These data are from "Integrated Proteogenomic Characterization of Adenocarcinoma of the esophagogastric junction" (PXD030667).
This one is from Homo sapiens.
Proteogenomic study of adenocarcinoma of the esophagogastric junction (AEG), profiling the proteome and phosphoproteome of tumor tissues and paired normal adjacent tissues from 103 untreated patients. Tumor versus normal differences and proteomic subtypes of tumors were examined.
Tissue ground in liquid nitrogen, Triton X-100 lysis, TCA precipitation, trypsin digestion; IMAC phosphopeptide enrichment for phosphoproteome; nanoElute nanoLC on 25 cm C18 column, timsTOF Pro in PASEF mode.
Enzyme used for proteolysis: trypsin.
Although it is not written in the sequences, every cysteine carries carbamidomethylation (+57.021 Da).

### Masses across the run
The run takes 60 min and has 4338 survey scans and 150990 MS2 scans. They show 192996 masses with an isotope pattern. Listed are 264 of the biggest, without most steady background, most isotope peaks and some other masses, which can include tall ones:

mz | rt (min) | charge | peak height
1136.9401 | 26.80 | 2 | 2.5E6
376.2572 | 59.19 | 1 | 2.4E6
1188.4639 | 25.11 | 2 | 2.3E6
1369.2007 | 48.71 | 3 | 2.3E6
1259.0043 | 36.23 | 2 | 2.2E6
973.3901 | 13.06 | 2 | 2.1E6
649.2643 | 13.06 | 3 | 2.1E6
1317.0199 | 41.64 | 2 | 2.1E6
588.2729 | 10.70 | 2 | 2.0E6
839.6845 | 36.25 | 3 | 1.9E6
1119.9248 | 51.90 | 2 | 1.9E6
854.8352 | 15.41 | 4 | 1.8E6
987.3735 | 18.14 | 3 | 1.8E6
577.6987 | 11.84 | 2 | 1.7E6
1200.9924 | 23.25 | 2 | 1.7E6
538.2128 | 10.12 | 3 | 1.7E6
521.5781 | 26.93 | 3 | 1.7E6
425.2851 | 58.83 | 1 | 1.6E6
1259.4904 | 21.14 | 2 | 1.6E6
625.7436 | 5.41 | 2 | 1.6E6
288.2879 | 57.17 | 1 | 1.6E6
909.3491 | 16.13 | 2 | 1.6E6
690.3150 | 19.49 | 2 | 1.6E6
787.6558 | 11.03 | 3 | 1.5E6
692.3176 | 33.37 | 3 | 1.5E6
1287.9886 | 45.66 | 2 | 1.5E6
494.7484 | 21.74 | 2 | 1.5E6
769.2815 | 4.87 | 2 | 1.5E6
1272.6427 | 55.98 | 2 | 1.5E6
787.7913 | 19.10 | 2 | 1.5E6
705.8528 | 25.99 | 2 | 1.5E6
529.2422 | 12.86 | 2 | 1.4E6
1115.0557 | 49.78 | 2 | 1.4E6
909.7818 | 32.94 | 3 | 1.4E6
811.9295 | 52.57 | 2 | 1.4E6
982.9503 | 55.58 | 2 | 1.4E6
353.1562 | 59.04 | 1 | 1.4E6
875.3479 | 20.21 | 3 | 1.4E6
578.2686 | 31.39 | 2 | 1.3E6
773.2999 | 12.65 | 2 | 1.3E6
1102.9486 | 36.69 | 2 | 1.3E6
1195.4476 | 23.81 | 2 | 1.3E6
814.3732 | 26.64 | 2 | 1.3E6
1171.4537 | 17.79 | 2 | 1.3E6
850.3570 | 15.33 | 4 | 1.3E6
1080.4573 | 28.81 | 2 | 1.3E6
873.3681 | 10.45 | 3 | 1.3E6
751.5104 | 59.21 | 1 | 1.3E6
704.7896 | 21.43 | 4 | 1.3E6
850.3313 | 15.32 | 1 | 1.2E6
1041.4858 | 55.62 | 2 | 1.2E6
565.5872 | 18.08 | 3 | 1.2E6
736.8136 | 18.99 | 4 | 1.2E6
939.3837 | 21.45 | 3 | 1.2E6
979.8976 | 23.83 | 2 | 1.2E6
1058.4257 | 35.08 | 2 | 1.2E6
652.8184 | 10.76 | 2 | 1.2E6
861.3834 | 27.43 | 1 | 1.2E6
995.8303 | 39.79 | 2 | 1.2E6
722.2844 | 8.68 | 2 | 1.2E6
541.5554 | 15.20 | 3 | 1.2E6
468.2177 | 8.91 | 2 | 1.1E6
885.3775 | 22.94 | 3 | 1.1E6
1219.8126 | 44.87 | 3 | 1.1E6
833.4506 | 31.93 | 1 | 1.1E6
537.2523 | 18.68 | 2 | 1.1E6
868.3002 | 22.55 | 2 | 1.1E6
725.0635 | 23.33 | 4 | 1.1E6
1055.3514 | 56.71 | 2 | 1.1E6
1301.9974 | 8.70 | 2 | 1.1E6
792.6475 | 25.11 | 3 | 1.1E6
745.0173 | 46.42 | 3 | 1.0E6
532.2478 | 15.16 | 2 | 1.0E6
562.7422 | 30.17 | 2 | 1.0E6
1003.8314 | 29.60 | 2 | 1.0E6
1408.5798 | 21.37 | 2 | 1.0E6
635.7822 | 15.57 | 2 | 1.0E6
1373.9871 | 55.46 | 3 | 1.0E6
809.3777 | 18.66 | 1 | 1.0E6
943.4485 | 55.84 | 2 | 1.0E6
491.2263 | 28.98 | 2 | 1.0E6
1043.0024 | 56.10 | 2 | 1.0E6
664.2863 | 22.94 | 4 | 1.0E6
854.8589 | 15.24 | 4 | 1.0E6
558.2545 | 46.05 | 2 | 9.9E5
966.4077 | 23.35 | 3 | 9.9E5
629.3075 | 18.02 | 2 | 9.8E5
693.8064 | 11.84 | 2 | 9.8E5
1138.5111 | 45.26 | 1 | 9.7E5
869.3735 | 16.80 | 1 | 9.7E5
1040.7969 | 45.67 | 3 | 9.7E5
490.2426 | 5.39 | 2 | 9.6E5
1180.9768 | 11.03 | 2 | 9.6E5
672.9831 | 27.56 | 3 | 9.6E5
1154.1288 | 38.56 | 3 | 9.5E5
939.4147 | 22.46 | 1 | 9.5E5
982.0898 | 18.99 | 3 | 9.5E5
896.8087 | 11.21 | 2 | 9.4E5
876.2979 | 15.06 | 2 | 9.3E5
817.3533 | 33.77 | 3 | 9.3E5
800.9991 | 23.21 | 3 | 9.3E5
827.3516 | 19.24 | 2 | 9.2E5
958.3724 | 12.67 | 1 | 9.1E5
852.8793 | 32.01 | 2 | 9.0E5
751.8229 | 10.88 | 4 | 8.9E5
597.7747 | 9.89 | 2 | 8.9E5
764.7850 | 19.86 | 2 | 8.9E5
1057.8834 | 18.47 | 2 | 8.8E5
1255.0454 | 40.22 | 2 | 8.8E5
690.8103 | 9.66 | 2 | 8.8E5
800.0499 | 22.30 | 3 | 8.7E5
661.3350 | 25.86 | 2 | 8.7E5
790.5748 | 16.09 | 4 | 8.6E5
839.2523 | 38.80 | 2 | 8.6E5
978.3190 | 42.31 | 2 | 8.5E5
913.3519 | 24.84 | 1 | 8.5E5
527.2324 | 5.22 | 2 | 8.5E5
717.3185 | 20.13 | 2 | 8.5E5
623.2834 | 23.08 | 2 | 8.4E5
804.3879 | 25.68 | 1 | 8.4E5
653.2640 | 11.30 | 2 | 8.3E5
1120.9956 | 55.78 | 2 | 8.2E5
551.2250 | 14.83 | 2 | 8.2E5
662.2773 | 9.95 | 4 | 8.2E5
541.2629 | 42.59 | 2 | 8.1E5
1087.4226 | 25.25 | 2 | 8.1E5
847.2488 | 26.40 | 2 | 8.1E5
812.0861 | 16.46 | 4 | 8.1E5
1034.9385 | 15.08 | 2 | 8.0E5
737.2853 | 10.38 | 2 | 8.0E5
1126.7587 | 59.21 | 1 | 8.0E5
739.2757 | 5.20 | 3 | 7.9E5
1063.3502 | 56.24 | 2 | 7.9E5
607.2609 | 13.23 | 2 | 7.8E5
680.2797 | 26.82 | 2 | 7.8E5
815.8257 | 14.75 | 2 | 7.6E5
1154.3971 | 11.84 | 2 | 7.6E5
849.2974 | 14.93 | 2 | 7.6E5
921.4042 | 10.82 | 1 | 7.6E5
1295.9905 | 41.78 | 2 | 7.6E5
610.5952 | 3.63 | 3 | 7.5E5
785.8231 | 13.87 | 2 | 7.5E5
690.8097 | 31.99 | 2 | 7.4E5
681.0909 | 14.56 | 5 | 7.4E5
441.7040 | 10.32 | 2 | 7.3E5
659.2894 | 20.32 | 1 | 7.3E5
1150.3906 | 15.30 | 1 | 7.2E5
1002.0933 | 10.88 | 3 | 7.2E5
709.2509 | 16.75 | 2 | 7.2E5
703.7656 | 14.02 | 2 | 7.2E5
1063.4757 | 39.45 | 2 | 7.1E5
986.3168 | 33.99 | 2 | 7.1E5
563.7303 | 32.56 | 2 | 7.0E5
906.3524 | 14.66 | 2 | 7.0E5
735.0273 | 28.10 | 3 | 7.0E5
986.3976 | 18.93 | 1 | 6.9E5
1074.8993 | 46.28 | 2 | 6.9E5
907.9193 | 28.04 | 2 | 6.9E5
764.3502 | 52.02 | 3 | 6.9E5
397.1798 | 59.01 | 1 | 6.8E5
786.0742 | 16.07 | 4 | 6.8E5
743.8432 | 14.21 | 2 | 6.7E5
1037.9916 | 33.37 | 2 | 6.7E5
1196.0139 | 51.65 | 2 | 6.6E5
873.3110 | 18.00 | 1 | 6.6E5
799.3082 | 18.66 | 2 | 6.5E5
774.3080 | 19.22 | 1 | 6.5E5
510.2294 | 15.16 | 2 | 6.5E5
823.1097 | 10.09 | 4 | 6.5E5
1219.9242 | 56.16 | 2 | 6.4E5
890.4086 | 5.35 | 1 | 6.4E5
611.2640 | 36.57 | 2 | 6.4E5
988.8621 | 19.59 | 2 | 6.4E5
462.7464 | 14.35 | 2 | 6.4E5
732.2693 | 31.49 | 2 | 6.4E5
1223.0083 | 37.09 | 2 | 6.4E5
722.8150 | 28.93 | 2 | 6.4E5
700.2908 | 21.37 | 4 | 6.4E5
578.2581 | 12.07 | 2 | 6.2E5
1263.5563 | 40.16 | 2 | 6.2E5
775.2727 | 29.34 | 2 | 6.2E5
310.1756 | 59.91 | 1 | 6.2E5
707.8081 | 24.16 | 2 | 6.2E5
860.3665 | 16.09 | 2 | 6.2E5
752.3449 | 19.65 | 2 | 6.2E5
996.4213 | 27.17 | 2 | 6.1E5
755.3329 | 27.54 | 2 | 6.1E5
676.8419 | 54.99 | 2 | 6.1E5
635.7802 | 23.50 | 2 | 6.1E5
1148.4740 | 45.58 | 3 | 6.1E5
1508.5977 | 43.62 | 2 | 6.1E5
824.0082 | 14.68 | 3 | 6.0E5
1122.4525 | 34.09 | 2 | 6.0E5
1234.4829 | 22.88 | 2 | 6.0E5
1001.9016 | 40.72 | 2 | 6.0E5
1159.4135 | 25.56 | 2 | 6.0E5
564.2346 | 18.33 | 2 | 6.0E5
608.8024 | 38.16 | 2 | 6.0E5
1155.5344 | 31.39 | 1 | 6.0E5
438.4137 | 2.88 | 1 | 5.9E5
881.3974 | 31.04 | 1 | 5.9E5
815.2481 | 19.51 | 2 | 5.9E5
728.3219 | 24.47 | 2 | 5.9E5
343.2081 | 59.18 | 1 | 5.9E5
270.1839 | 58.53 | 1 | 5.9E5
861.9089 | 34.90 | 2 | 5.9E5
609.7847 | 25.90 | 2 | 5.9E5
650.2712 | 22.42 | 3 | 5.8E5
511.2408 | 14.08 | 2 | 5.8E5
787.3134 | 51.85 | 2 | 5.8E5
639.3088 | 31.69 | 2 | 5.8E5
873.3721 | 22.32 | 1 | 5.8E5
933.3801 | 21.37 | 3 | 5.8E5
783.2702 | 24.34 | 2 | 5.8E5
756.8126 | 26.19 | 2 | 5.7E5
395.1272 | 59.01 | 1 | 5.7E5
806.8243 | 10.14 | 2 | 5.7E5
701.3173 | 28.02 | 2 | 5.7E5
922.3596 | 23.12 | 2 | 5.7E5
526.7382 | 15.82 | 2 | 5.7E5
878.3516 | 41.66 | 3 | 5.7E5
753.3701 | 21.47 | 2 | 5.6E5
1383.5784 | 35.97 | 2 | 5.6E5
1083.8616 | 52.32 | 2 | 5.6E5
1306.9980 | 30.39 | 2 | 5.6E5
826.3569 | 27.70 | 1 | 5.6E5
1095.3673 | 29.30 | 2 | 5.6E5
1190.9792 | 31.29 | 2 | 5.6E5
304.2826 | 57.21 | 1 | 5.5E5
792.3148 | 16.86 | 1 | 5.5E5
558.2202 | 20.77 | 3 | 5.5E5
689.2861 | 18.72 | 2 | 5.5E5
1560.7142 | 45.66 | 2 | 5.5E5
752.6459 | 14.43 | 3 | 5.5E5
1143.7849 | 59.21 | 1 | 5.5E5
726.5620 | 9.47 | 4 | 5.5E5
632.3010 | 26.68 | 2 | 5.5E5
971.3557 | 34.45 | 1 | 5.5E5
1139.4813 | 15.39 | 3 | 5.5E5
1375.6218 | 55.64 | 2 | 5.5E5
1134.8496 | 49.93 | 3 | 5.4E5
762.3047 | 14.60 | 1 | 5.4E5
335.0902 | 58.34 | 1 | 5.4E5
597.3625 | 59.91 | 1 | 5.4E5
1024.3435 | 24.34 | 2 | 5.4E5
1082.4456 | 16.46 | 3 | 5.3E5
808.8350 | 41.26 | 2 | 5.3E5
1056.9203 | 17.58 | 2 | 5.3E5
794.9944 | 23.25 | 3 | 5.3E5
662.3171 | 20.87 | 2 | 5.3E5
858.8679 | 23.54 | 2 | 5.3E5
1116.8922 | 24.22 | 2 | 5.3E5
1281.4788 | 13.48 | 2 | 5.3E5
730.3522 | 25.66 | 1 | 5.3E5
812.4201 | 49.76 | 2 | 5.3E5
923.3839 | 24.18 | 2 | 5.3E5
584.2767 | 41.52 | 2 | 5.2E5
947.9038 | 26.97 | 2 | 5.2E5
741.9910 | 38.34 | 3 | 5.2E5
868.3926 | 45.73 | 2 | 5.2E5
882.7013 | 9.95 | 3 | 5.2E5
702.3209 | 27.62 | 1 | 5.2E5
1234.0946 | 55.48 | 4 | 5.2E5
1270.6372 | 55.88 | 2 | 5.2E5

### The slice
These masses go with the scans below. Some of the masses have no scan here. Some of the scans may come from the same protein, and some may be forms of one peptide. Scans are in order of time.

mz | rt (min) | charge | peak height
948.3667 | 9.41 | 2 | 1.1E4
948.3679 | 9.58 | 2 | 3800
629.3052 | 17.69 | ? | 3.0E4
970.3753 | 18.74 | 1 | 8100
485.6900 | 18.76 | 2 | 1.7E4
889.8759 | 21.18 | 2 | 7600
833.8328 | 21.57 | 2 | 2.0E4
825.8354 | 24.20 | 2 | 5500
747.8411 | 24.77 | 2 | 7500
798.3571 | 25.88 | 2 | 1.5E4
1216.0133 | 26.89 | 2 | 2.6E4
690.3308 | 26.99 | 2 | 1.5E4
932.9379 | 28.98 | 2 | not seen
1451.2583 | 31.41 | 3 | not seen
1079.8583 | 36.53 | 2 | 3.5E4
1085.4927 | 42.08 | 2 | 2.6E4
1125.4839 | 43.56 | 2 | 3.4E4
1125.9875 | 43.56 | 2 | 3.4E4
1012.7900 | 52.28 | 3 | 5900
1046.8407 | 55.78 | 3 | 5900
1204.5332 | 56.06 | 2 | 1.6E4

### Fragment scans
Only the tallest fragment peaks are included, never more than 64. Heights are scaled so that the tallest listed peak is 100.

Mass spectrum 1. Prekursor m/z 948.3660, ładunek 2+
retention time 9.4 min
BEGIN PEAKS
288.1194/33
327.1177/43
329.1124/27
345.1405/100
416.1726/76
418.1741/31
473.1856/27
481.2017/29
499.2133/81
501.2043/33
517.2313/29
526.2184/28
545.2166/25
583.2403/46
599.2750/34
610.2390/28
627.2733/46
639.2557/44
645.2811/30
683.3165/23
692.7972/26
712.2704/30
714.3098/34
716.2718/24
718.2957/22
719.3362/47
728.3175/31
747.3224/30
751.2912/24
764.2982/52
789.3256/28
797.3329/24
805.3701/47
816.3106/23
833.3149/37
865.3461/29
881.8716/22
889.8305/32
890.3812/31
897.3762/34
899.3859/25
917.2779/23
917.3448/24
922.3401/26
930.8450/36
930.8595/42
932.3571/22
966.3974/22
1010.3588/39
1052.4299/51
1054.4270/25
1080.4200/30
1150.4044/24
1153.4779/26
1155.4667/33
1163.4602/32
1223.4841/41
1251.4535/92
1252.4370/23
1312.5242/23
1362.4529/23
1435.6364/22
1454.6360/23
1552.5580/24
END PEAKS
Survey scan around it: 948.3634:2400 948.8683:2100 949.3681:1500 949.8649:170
Matched peaks:
345.14	b3
1251.45	y11
499.21	b5-H2O
416.17	b4
1052.43	y10-H3PO4
805.37	y8-H3PO4
627.27	b6-H2O
288.12	int. DAT
1163.46	b11-H2O
728.32	b7-H2O
645.28	b6
1080.42	b10
1153.48	y11-H3PO4
899.39	prec-H3PO4^2+
1150.40	y10
816.31	y7
Peptide: TQDATQTSCSTQS[Phospho]DASK (confidence 0.50); else TQDATQTSCSTQSDAS[Phospho]K (confidence 0.35)
The peaks do not settle the modification site.

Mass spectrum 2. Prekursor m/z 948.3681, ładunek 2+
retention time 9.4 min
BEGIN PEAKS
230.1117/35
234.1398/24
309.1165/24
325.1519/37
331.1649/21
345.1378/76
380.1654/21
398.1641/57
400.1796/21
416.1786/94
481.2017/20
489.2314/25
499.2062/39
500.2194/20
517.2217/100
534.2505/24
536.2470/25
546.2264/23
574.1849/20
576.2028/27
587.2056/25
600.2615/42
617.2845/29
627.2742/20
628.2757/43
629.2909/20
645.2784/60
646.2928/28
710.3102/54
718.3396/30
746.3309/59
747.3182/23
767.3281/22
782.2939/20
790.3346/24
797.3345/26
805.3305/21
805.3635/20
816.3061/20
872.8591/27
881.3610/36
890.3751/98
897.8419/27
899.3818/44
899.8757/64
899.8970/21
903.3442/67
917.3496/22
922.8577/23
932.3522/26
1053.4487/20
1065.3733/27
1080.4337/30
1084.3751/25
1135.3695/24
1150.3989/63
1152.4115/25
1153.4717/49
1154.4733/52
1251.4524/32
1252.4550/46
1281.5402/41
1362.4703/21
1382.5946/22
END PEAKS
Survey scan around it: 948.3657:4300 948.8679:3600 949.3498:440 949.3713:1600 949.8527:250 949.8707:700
Matched peaks:
517.22	b5
416.18	b4
345.14	b3
903.34	y8
899.88	prec-H3PO4^2+ iso1
1150.40	y10
645.28	b6
746.33	b7
398.16	b4-H2O
1154.47	y11-H3PO4 iso1
1153.47	y11-H3PO4
1252.46	y11 iso1
899.38	prec-H3PO4^2+
1281.54	y12-H3PO4
499.21	b5-H2O
230.11	b2
1251.45	y11
718.34	y7-H3PO4
1080.43	b10
617.28	y6-H3PO4
897.84	y16^2+
489.23	y5-H3PO4
587.21	y5
1382.59	y13-H3PO4
1362.47	y12-NH3
805.36	y8-H3PO4
816.31	y7
627.27	b6-H2O
Peptide: TQDATQTSCSTQSDAS[Phospho]K (confidence 0.60); else TQDATQTSCSTQS[Phospho]DASK (confidence 0.40)
The peaks do not settle the modification site.

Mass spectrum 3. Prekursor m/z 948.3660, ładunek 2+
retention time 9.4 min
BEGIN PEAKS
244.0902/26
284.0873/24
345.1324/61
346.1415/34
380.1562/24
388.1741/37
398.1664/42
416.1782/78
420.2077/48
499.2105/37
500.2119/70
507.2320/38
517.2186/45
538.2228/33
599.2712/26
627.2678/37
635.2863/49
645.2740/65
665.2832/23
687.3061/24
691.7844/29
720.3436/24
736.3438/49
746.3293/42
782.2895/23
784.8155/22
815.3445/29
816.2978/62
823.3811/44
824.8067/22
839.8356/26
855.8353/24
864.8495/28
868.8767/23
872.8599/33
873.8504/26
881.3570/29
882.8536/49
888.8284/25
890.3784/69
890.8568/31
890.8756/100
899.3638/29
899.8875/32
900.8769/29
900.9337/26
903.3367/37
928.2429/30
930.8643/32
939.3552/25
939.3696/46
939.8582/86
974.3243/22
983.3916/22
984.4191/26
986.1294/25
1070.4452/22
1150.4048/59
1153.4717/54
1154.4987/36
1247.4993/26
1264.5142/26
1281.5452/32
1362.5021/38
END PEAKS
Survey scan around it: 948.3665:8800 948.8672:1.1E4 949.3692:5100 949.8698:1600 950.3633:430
Matched peaks:
939.86	prec-NH3^2+
416.18	b4
645.27	b6
1150.40	y10
1153.47	y11-H3PO4
736.34	y7
420.21	y4
939.37	prec-H2O^2+
517.22	b5
823.38	y8
398.17	b4-H2O
746.33	b7
507.23	y5
1362.50	y12-NH3
499.21	b5-H2O
627.27	b6-H2O
1281.55	y12-H3PO4
815.34	b8-H3PO4
899.36	prec-H3PO4^2+
691.78	y13-H3PO4^2+
244.09	int. QD
888.83	y16-H2O^2+
824.81	y15-H2O^2+
784.82	y15-H3PO4^2+
983.39	y9
Peptide: TQDATQTS[Phospho]CSTQSDASK (confidence 0.70); else TQDATQT[Phospho]SCSTQSDASK (confidence 0.25)
The peaks do not settle the modification site.

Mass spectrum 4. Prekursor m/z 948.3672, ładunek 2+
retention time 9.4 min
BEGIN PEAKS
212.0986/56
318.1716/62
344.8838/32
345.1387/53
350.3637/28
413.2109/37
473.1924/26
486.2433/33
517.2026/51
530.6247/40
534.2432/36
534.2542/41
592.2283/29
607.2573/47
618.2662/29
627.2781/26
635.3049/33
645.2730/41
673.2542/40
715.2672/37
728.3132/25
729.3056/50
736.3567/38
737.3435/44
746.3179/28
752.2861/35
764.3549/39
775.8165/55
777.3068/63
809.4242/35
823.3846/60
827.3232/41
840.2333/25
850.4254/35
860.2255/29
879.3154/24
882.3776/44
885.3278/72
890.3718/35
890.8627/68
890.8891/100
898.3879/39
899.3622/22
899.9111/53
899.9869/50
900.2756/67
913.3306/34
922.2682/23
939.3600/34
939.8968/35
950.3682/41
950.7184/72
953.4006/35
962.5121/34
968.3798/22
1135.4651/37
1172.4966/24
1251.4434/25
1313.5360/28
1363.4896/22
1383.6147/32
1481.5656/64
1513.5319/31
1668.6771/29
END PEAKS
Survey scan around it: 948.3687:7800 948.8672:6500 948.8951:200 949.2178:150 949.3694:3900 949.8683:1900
Matched peaks:
885.33	a8
823.38	y8
345.14	b3
729.31	b7-NH3
645.27	b6
736.36	y7
939.36	prec-H2O^2+
913.33	b8
635.30	y6
618.27	y6-NH3
746.32	b7
627.28	b6-H2O
728.31	b7-H2O
1251.44	y11
Peptide: TQDATQTS[Phospho]CSTQSDASK (confidence 0.50); else TQDATQT[Phospho]SCSTQSDASK (confidence 0.30)
The peaks do not settle the modification site.

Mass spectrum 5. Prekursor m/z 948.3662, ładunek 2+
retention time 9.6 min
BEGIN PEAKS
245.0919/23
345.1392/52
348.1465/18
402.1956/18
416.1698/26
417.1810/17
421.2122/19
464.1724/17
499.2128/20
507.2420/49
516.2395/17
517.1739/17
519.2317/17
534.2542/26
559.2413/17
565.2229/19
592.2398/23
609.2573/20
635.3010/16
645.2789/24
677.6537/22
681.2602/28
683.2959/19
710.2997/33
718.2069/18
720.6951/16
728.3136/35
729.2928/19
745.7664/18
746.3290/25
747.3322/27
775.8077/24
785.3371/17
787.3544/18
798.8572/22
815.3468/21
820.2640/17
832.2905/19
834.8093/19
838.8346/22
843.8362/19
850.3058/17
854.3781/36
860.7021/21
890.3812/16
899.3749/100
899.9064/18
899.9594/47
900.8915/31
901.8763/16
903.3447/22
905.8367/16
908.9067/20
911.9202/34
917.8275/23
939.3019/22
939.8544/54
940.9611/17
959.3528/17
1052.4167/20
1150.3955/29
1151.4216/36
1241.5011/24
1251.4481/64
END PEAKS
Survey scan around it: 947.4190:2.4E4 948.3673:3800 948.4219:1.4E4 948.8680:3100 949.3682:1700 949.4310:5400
Matched peaks:
899.37	prec-H3PO4^2+
1251.45	y11
939.85	prec-NH3^2+
345.14	b3
507.24	y5
728.31	b7-H2O
1150.40	y10
681.26	y12-H2O^2+
416.17	b4
746.33	b7
645.28	b6
903.34	y8
815.35	b8-H2O
499.21	b5-H2O
1052.42	y10-H3PO4
729.29	b7-NH3
402.20	y4-H2O
635.30	y6
Peptide: TQDATQTSCS[Phospho]TQSDASK (confidence 0.60); else TQDATQTSCSTQSDAS[Phospho]K (confidence 0.15); else TQDATQTSCST[Phospho]QSDASK (confidence 0.10)
The peaks do not settle the modification site.

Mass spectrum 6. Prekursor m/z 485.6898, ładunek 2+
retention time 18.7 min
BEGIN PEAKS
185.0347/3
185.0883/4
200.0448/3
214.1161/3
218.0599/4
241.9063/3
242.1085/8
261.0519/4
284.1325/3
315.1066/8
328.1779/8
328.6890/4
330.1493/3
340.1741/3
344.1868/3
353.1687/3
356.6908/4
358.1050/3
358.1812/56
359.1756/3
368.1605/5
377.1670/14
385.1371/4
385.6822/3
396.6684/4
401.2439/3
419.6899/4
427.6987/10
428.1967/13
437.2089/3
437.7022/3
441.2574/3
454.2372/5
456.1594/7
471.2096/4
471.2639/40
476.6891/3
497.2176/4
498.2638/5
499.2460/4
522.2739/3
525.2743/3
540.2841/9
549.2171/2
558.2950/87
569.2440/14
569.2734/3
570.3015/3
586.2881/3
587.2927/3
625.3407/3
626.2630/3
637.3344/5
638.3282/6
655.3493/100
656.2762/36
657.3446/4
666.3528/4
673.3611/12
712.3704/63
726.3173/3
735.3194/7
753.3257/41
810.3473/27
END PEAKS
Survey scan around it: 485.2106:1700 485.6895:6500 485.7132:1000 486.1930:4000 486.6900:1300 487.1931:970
Matched peaks:
655.35	y7-H3PO4
558.30	y6-H3PO4
712.37	y8-H3PO4
358.18	y4-H3PO4
753.33	y7
471.26	y5-H3PO4
656.28	y6
810.35	y8
377.17	y7^2+
569.24	y5
328.18	y7-H3PO4^2+
315.11	b3
735.32	y7-H2O
456.16	y4
368.16	y7-H2O^2+
356.69	y8-H3PO4^2+
396.67	y8-H2O^2+
497.22	b5-H2O
218.06	b2
476.69	prec-H2O^2+
Peptide: CGPSLGS[Phospho]GR (confidence 0.99)

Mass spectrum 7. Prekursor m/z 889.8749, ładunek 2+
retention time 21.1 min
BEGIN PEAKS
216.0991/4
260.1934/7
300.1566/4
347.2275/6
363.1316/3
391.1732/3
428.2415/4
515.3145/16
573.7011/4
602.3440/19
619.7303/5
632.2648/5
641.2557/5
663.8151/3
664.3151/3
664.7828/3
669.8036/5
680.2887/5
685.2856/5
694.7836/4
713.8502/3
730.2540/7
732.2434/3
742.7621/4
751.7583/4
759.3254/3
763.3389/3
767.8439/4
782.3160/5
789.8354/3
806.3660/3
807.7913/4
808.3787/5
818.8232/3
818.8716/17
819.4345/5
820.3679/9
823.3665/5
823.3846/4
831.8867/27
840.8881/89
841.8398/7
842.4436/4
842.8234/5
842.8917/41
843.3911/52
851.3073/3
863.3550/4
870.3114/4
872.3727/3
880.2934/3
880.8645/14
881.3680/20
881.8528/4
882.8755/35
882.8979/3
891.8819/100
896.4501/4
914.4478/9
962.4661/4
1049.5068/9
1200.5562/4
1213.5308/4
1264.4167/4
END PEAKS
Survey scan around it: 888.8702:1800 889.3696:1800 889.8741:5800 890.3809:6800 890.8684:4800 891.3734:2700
Matched peaks:
840.89	prec-H3PO4^2+
881.37	prec-NH3^2+
602.34	y6
515.31	y5
880.86	prec-H2O^2+
1049.51	y11
260.19	y2
730.25	b6
347.23	y3
632.26	b6-H3PO4
782.32	y15^2+
751.76	b15-NH3^2+
863.36	b9-H3PO4
962.47	y10
300.16	b3-NH3
1264.42	b12
767.84	b16-H3PO4^2+
Peptide: KSTS[Phospho]MDSGSSESPASLK (confidence 0.60); else KS[Phospho]TSMDSGSSESPASLK (confidence 0.30); else KST[Phospho]SMDSGSSESPASLK (confidence 0.10)
The peaks do not settle the modification site.

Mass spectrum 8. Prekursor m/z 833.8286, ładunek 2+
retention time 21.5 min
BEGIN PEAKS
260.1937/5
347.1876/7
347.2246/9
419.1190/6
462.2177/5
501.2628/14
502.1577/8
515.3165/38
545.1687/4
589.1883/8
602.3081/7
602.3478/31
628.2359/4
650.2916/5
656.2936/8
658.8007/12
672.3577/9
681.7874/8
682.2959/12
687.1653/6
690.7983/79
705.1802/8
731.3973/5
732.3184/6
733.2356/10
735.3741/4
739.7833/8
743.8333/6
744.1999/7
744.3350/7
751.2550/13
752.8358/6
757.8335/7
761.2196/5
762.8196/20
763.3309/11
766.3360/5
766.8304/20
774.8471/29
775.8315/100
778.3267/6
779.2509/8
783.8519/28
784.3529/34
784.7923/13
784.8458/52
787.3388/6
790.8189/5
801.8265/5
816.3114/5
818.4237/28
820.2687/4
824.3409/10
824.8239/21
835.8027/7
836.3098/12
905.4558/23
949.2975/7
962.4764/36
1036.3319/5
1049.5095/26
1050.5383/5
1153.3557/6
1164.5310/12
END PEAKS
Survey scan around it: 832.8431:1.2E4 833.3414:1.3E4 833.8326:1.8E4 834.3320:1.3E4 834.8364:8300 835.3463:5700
Matched peaks:
690.80	y14-H3PO4^2+
784.85	prec-H3PO4^2+
515.32	y5
962.48	y10
602.35	y6
818.42	y8
1049.51	y11
905.46	y9
824.82	prec-H2O^2+
751.26	b8-H3PO4
1164.53	y12
347.22	y3
705.18	b6
656.29	y13^2+
739.78	y14^2+
744.20	b7-H2O
687.17	b6-H2O
731.40	y7
260.19	y2
801.83	prec-CH4SO^2+
Peptide: STS[Phospho]M[Oxidation]DSGSSESPASLK (confidence 0.95)

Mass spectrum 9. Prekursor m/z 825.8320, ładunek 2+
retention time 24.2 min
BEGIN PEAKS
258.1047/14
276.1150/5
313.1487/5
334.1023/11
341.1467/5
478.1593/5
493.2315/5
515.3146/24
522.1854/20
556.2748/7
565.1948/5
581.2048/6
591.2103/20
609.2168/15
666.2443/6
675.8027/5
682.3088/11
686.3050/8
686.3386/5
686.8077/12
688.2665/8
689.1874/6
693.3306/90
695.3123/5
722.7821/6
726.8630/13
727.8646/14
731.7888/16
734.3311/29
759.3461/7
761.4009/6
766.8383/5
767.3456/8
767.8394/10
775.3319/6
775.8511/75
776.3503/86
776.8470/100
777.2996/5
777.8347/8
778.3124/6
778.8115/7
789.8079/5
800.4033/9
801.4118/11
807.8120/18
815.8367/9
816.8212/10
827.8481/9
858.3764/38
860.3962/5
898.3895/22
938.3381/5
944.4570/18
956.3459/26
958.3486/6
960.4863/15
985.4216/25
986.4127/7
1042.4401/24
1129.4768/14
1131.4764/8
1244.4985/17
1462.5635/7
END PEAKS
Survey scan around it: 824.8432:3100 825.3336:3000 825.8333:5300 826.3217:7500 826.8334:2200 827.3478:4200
Matched peaks:
776.85	prec-H3PO4^2+
985.42	y9
1042.44	y10
515.31	y5
898.39	y8
591.21	b6-H2O
522.19	b5
944.46	y10-H3PO4
1244.50	y12
731.79	y14^2+
609.22	b6
1129.48	y11
258.10	b3-H2O
334.10	int. SMD
682.31	y6
816.82	prec-H2O^2+
800.40	y8-H3PO4
688.27	y13^2+
1462.56	y14
666.24	b7
722.78	y14-H2O^2+
276.12	b3
Peptide: STSMDSGSSES[Phospho]PASLK (confidence 0.98)

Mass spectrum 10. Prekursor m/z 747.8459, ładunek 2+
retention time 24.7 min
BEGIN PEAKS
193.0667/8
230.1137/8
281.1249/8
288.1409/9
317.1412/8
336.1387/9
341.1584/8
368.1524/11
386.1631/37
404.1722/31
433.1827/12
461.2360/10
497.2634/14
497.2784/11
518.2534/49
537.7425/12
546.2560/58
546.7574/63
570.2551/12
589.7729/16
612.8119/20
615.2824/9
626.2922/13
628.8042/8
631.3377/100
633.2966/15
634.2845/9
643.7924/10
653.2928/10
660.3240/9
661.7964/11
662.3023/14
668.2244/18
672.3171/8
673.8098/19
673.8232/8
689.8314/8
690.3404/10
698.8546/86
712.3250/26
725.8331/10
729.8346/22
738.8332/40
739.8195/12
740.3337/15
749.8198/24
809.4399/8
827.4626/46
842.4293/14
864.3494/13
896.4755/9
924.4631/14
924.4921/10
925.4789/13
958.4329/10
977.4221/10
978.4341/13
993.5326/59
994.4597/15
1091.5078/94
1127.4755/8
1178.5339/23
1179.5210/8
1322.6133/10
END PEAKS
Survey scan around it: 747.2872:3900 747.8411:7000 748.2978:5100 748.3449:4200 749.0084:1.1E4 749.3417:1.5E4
Matched peaks:
631.34	y6
1091.51	y10
698.85	prec-H3PO4^2+
546.76	y10^2+ iso1
993.53	y10-H3PO4
546.26	y10^2+
518.25	y5
827.46	y8
738.83	prec-H2O^2+
386.16	b5-H2O
404.17	b5
712.33	y14^2+
1178.53	y11
612.81	y13-H3PO4^2+
668.22	b7
589.77	y11^2+
994.46	y9
633.30	y12^2+
662.30	y13^2+ iso1
864.35	b9
537.74	y10-NH3^2+
570.26	b7-H3PO4
497.28	y10-H3PO4^2+
661.80	y13^2+
653.29	y13-NH3^2+
461.24	y4
1322.61	y13
977.42	b10
896.48	y9-H3PO4
809.44	y8-H2O
230.11	b3
317.14	b4
Peptide: ATGSSPS[Phospho]PVLGQGEK (confidence 0.99)

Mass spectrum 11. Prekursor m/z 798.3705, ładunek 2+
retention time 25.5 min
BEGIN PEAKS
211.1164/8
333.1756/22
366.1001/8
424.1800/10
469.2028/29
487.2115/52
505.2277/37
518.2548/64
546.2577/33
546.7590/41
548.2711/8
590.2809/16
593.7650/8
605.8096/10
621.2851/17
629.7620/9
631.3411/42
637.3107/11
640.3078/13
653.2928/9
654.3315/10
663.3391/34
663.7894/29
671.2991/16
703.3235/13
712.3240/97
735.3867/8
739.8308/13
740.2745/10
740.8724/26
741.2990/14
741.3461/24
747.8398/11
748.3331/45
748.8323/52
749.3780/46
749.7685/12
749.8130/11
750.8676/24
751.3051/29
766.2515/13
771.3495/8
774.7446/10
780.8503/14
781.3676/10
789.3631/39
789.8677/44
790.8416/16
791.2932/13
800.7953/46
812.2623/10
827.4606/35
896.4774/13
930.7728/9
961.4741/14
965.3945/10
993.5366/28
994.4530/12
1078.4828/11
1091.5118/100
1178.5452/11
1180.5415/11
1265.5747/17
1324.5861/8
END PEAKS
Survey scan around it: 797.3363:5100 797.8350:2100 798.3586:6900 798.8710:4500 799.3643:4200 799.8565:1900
Relative to scan 10, the neutral mass is about 101.05 Da heavier. Recurring here: that scan's y5, y6, y8, y9, y10, y10^2+, y11 and y14^2+. Moved by the same mass: that scan's b5 to 505.23 (b6 here), b9 to 965.39 (b10 here), b10 to 1078.48 (b11 here).
Matched peaks:
1091.51	y10
712.32	y14^2+
518.25	y5
487.21	b6-H2O
749.38	prec-H3PO4^2+
789.87	prec-H2O^2+ iso1
631.34	y6
546.76	y10^2+ iso1
789.36	prec-H2O^2+
505.23	b6
827.46	y8
663.34	y14-H3PO4^2+
546.26	y10^2+
993.54	y10-H3PO4
333.18	y3
1265.57	y12
671.30	b8-H3PO4
703.32	y14-H2O^2+
896.48	y9-H3PO4
994.45	y9
1178.55	y11
747.84	y15^2+
1078.48	b11
965.39	b10
653.29	y13-NH3^2+
Peptide: TATGSSPS[Phospho]PVLGQGEK (confidence 0.99)

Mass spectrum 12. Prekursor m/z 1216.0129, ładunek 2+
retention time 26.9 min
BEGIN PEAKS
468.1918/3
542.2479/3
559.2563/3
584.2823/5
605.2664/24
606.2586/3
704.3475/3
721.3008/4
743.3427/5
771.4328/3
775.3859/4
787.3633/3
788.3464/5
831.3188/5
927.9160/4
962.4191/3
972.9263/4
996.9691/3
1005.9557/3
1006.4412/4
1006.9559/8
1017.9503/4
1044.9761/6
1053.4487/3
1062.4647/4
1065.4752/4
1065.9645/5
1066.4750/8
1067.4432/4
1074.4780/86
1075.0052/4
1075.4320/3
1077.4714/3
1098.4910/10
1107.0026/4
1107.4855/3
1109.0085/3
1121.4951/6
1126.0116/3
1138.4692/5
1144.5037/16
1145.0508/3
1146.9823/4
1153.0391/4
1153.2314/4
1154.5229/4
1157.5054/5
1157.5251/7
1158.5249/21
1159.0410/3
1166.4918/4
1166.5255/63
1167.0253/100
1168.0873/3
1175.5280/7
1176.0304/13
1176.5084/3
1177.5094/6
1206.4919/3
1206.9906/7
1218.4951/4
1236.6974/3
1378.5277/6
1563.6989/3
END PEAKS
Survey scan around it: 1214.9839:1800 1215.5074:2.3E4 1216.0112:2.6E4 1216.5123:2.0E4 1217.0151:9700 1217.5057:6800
Matched peaks: none made
Peptide: no reliable match

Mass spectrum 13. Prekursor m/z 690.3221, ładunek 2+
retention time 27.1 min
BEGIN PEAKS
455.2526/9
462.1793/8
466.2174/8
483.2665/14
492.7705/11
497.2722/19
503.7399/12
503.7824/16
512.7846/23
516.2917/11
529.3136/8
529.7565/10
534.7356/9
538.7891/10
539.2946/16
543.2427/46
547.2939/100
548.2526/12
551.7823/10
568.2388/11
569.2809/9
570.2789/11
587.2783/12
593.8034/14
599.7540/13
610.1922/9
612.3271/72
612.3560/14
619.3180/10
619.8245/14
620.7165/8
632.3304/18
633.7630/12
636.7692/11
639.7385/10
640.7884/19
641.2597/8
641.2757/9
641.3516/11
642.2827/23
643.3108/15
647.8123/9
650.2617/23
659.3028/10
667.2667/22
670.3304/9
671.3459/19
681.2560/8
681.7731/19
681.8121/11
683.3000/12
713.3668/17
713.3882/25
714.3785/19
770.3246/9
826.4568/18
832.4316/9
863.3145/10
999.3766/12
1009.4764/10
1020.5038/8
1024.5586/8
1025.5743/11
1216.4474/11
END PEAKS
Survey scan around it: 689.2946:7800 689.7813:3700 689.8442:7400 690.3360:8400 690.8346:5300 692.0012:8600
Matched peaks:
547.29	y11-H3PO4^2+
612.33	y6
713.39	y7
512.78	y10^2+
667.27	b6
497.27	y5-H2O
826.46	y8
503.78	y10-H2O^2+
587.28	y11-H2O^2+
681.81	prec-NH3^2+
455.25	y9-H2O^2+
670.33	b7-H3PO4
569.28	b6-H3PO4
1024.56	y10
Peptide: STS[Phospho]PTLTPSPSPK (confidence 0.80); else S[Phospho]TSPTLTPSPSPK (confidence 0.05)
The peaks do not settle the modification site.

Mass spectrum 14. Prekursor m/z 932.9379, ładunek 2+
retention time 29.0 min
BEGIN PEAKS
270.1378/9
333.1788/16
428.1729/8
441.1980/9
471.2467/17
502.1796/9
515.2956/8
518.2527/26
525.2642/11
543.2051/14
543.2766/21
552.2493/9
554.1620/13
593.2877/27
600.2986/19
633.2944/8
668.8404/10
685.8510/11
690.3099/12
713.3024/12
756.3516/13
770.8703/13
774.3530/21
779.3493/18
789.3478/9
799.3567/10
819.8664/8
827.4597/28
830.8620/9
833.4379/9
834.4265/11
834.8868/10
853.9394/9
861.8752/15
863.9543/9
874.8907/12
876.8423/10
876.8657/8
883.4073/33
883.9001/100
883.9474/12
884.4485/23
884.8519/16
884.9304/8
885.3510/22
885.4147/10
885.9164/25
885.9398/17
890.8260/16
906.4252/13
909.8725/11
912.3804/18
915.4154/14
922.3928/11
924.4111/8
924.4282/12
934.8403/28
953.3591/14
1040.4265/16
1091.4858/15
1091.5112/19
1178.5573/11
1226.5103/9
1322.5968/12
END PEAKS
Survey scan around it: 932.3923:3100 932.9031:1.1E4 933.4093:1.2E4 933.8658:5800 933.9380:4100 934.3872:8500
Compared with scan 11, the neutral mass is about 269.13 Da heavier. The peaks in common include that scan's y3, y5, y8, y10 and y11. Shifted by that mass: scan 11's b6 to 774.35 (b9 here).
Matched peaks:
827.46	y8
518.25	y5
884.45	prec-H3PO4^2+ iso1
774.35	b9
543.28	b6
600.30	b7
1091.51	y10
333.18	y3
756.35	b9-H2O
924.43	prec-NH3^2+
1322.60	y13
883.95	prec-H3PO4^2+
1178.56	y11
525.26	b6-H2O
833.44	y18-H3PO4^2+
633.29	y12^2+
Peptide: TPATATGSSPS[Phospho]PVLGQGEK (confidence 0.85)

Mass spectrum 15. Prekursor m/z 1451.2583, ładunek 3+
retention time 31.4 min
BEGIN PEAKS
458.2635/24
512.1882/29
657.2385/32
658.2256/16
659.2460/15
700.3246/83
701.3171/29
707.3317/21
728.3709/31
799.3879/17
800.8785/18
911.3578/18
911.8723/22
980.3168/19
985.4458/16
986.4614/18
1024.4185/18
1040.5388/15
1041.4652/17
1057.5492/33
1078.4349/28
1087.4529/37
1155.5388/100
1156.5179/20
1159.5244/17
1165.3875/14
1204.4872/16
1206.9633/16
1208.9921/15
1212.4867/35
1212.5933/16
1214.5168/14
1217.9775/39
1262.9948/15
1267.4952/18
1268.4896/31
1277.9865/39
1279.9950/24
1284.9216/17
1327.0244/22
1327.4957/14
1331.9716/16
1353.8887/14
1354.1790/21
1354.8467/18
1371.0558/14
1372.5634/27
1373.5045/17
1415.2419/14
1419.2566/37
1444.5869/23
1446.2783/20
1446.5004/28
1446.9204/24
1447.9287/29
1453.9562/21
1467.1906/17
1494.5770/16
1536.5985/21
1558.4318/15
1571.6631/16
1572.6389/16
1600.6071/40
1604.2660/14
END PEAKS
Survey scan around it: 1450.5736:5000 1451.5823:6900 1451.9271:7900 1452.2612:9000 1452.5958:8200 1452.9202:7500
Matched peaks: none made
Peptide: no reliable match

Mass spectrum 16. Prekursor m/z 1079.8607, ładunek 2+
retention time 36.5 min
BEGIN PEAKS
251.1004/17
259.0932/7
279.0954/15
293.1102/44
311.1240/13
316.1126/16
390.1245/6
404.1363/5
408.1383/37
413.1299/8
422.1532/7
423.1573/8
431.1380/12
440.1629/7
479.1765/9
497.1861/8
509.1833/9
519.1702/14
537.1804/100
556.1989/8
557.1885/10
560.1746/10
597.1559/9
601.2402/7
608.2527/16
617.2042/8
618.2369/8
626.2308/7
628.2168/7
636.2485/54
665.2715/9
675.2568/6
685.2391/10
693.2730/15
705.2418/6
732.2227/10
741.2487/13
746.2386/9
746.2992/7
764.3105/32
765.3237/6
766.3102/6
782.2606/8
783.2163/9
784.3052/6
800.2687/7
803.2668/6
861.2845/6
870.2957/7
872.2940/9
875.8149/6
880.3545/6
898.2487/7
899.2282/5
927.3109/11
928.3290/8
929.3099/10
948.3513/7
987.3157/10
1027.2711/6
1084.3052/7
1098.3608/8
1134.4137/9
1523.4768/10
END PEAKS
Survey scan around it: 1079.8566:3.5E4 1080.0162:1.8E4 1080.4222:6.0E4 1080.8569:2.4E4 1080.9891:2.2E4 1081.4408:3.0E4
Matched peaks:
537.18	b4
636.25	b5
293.11	y2-H2O
408.14	b3
764.31	b7
251.10	a2
608.25	a5
316.11	int. EGE
279.10	b2
693.27	b6
519.17	b4-H2O
741.25	y6
311.12	y2
431.14	int. GEDE
927.31	y8
1523.48	y14
479.18	y4-H2O
509.18	a4
665.27	a6
1134.41	b11-H3PO4
618.24	b5-H2O
497.19	y4
422.15	y3-H2O
626.23	y5
746.30	b7-H2O
870.30	y7
440.16	y3
948.35	b9-H3PO4
259.09	int. EE
390.12	b3-H2O
675.26	b6-H2O
Peptide: DYEEVGADS[Phospho]ADGEDEGEEY (confidence 0.99)

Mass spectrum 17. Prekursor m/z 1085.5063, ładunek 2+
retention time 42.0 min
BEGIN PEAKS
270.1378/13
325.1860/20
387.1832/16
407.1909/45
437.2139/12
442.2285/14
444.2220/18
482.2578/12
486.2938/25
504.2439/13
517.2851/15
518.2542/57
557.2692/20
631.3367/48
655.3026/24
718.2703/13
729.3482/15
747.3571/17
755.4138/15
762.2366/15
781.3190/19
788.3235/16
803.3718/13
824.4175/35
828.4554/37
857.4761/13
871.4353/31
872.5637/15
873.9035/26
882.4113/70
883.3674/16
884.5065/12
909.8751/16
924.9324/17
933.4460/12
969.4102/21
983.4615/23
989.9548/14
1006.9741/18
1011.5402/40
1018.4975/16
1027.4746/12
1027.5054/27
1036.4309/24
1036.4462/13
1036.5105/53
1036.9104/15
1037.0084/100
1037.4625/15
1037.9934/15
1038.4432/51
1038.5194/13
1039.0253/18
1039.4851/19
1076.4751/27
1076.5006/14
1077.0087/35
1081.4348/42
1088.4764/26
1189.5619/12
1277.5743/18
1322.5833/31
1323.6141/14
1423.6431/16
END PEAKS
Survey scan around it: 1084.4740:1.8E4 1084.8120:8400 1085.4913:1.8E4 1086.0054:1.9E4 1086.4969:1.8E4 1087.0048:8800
Matched peaks:
1037.01	prec-H3PO4^2+ iso1
882.41	y18^2+
518.25	y5
1036.51	prec-H3PO4^2+
631.34	y6
407.19	b4
1011.54	y10
1077.01	prec-H2O^2+ iso1
1322.58	y13
873.90	y18-NH3^2+
557.27	b6-H2O
747.36	b8
1423.64	y14
729.35	b8-H2O
1076.50	prec-H2O^2+
442.23	int. PATAT
504.24	b5
Peptide: SAFTPATATGSS[Phospho]PSPVLGQGEK (confidence 0.70); else SAFTPATATGS[Phospho]SPSPVLGQGEK (confidence 0.15)
The peaks do not settle the modification site.

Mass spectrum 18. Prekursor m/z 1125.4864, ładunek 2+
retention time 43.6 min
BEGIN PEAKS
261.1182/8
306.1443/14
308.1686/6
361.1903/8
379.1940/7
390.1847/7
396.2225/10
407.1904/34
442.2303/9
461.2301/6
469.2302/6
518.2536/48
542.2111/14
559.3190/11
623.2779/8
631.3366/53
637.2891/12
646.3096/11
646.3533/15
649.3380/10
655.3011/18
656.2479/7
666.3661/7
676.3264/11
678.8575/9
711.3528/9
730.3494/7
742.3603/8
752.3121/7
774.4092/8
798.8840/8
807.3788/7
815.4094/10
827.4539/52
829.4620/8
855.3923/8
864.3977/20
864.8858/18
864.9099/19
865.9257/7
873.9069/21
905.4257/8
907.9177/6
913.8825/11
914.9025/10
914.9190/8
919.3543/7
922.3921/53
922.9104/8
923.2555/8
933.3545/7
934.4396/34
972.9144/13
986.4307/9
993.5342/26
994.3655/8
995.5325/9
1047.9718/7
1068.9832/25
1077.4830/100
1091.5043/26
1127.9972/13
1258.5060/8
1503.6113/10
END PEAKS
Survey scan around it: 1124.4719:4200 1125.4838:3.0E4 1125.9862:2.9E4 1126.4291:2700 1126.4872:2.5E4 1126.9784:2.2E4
Relative to scan 14, this peptide measures about 385.10 Da heavier. Shared peaks include that scan's y5, y8 and y10.
Matched peaks:
922.39	y18^2+
631.34	y6
827.45	y8
518.25	y5
407.19	b4
1091.50	y10
993.53	y10-H3PO4
306.14	b3
972.91	y19^2+
913.88	y18-NH3^2+
676.33	b7
1503.61	y14
442.23	int. PATAT
1258.51	y11
905.43	b10
379.19	a4
752.31	y14^2+
461.23	y4
Peptide: SAFTPATATGSS[Phospho]PS[Phospho]PVLGQGEK (confidence 0.90)

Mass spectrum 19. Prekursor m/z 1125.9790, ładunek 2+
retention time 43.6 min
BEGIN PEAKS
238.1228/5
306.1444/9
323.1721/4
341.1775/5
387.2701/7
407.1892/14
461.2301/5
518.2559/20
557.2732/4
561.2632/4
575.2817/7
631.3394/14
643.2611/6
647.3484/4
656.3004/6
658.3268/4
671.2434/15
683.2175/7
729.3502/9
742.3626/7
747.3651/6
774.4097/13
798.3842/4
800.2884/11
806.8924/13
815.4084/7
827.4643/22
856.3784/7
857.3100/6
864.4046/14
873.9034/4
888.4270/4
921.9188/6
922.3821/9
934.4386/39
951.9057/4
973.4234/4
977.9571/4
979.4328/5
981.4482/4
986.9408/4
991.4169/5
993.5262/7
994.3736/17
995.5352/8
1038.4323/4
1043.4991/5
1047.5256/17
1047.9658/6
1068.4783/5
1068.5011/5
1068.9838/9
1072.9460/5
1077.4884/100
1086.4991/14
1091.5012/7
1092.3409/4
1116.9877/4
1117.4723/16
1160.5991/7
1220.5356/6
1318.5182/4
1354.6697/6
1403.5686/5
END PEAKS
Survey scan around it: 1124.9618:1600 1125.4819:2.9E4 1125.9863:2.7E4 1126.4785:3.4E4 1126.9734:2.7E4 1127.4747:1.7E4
Matched peaks:
827.46	y8
518.26	y5
631.34	y6
407.19	b4
729.35	b8-H2O
922.38	y18^2+
306.14	b3
1091.50	y10
993.53	y10-H3PO4
575.28	b6
747.37	b8
461.23	y4
1116.99	prec-NH3^2+
557.27	b6-H2O
658.33	b7-H2O
Peptide: SAFTPATATGSS[Phospho]PS[Phospho]PVLGQGEK picked at isotope +1 (confidence 0.55); else SAFTPATATGS[Phospho]SPS[Phospho]PVLGQGEK picked at isotope +1 (confidence 0.15); else SAFTPATAT[Phospho]GSSPS[Phospho]PVLGQGEK picked at isotope +1 (confidence 0.15)
The peaks do not settle the modification site.

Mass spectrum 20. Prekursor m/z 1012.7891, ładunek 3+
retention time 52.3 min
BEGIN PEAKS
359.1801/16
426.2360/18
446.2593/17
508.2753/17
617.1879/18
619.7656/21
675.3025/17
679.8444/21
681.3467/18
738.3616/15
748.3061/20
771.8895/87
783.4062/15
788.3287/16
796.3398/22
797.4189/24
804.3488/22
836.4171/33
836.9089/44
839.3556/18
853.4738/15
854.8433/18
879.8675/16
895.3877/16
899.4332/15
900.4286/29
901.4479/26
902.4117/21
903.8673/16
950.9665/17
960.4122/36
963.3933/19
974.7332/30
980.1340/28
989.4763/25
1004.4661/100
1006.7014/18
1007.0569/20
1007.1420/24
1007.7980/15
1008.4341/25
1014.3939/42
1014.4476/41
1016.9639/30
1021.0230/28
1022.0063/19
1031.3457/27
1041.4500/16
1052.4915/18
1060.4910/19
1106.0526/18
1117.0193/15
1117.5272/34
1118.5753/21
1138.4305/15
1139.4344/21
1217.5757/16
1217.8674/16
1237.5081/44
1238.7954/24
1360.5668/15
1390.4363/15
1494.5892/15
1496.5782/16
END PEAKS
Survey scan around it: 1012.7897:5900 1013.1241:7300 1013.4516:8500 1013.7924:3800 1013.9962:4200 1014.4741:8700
Matched peaks:
1004.47	y8
771.89	y13^2+
1237.51	b11
1117.53	y9
836.42	y14^2+
900.43	y15^2+
1021.02	y18^2+
980.13	prec-H3PO4^3+
1007.14	prec-NH3^3+
804.35	y6
679.84	y11^2+
426.24	int. PSQL
675.30	y5
899.43	y7-H2O
1494.59	b13
1138.43	b10
Peptide: INQQES[Phospho]TDAAVQEPSQLISLEEENQR (confidence 0.70); else INQQEST[Phospho]DAAVQEPSQLISLEEENQR (confidence 0.15)
The peaks do not settle the modification site.

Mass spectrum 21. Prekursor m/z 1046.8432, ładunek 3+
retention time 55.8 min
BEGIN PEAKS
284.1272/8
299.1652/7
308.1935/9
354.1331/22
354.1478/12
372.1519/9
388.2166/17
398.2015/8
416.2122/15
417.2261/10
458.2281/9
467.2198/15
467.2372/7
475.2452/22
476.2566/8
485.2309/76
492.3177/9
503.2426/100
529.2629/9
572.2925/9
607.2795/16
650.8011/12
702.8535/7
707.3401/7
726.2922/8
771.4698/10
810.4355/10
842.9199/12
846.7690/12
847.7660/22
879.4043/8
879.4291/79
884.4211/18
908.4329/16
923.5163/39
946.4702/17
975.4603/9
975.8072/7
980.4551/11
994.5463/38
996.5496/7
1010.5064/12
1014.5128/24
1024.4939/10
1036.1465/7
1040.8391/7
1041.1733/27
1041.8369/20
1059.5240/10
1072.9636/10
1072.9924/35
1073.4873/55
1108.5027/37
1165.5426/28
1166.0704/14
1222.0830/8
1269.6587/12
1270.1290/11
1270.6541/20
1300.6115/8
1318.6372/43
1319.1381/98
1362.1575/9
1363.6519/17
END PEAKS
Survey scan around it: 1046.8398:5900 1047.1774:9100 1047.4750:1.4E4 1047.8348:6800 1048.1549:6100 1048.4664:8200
Matched peaks:
503.24	b6
1319.14	y24^2+ iso1
485.23	b6-H2O
1073.49	y19^2+ iso1
1318.64	y24^2+
923.52	b10
994.55	b11
1108.50	y20^2+
1072.99	y19^2+
1041.17	prec-NH3^3+
884.42	y16^2+
388.22	a5
607.28	y10^2+
416.21	b5
650.80	y11^2+
1269.66	y24-H3PO4^2+
1270.13	y23^2+
810.44	b9
1059.52	y20-H3PO4^2+
975.46	y18-H3PO4^2+
492.32	int. PPILA
308.19	int. PPI
1362.16	y25^2+
398.20	b5-H2O
1300.61	y11
707.34	y12^2+
1040.84	prec-H2O^3+
Peptide: ASGSLSPPILAPLS[Phospho]PGAEISPHDLSLESCR (confidence 0.90)

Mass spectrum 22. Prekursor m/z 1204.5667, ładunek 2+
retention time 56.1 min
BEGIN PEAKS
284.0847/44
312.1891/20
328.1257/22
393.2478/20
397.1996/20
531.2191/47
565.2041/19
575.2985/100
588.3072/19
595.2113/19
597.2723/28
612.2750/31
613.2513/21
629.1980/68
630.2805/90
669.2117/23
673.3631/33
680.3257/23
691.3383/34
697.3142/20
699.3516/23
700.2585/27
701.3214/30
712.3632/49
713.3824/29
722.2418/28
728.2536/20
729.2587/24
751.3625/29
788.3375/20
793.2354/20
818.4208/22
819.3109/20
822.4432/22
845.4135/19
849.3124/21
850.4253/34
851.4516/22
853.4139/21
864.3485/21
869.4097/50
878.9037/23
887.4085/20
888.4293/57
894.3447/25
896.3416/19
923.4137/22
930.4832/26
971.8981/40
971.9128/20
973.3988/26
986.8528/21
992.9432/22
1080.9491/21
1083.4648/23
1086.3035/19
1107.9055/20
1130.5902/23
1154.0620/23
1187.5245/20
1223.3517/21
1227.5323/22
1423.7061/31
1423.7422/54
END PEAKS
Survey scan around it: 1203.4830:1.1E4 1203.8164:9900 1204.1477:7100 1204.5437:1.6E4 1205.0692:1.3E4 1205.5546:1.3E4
Matched peaks:
630.28	b6-H3PO4
629.20	b5
1423.74	y13
712.36	y13^2+
531.22	b5-H3PO4
673.36	y6
701.32	b7-H3PO4
930.48	y8
887.41	b9-H3PO4
393.25	int. VPPV
728.25	b6
Peptide: AQS[Phospho]FDVASVPPVAEWAVPQSSR (confidence 0.90)

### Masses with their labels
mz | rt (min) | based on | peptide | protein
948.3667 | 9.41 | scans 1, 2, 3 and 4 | TQDATQTS[Phospho]CSTQSDASK (site uncertain) | PTGER2
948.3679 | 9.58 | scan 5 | TQDATQTSCS[Phospho]TQSDASK (site uncertain) | PTGER2
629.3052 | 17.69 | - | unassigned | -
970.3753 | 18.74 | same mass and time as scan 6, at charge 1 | CGPSLGS[Phospho]GR | PTGER2
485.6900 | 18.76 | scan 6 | CGPSLGS[Phospho]GR | PTGER2
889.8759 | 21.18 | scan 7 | KSTS[Phospho]MDSGSSESPASLK (site uncertain) | ITSN1
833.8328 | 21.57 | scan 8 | STS[Phospho]M[Oxidation]DSGSSESPASLK | ITSN1
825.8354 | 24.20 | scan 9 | STSMDSGSSES[Phospho]PASLK | ITSN1
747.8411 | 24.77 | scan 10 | ATGSSPS[Phospho]PVLGQGEK | ITSN1
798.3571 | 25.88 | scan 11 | TATGSSPS[Phospho]PVLGQGEK | ITSN1
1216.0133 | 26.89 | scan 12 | unassigned | -
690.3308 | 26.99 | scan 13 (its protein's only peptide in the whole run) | STS[Phospho]PTLTPSPSPK (site uncertain) | ANKS6 (rests on one peptide)
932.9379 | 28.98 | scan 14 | TPATATGSSPS[Phospho]PVLGQGEK | ITSN1
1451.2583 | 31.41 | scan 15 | unassigned | -
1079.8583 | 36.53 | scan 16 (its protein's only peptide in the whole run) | DYEEVGADS[Phospho]ADGEDEGEEY | TUBA1C (rests on one peptide)
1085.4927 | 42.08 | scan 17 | SAFTPATATGSS[Phospho]PSPVLGQGEK (site uncertain) | ITSN1
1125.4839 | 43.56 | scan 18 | SAFTPATATGSS[Phospho]PS[Phospho]PVLGQGEK | ITSN1
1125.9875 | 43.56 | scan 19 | SAFTPATATGSS[Phospho]PS[Phospho]PVLGQGEK picked at isotope +1 (site uncertain) | ITSN1
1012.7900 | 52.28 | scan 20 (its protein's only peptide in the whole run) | INQQES[Phospho]TDAAVQEPSQLISLEEENQR (site uncertain) | ICA1 (rests on one peptide)
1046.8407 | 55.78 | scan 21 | ASGSLSPPILAPLS[Phospho]PGAEISPHDLSLESCR | SH2B1
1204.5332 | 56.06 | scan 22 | AQS[Phospho]FDVASVPPVAEWAVPQSSR | ITSN1

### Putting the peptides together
- Scans 1, 2, 3, 4, 5 and 6: 2 peptides of Prostaglandin E2 receptor EP2 subtype (PTGER2, P43116). These scans cover residues 234-242 and 338-354 of its 358 residues.
- Scans 7, 8, 9, 10, 11, 14, 17, 18, 19 and 22: 7 peptides of Intersectin-1 (ITSN1, Q15811). These scans cover residues 201-222, 891-912 and 975-991 of its 1721 residues.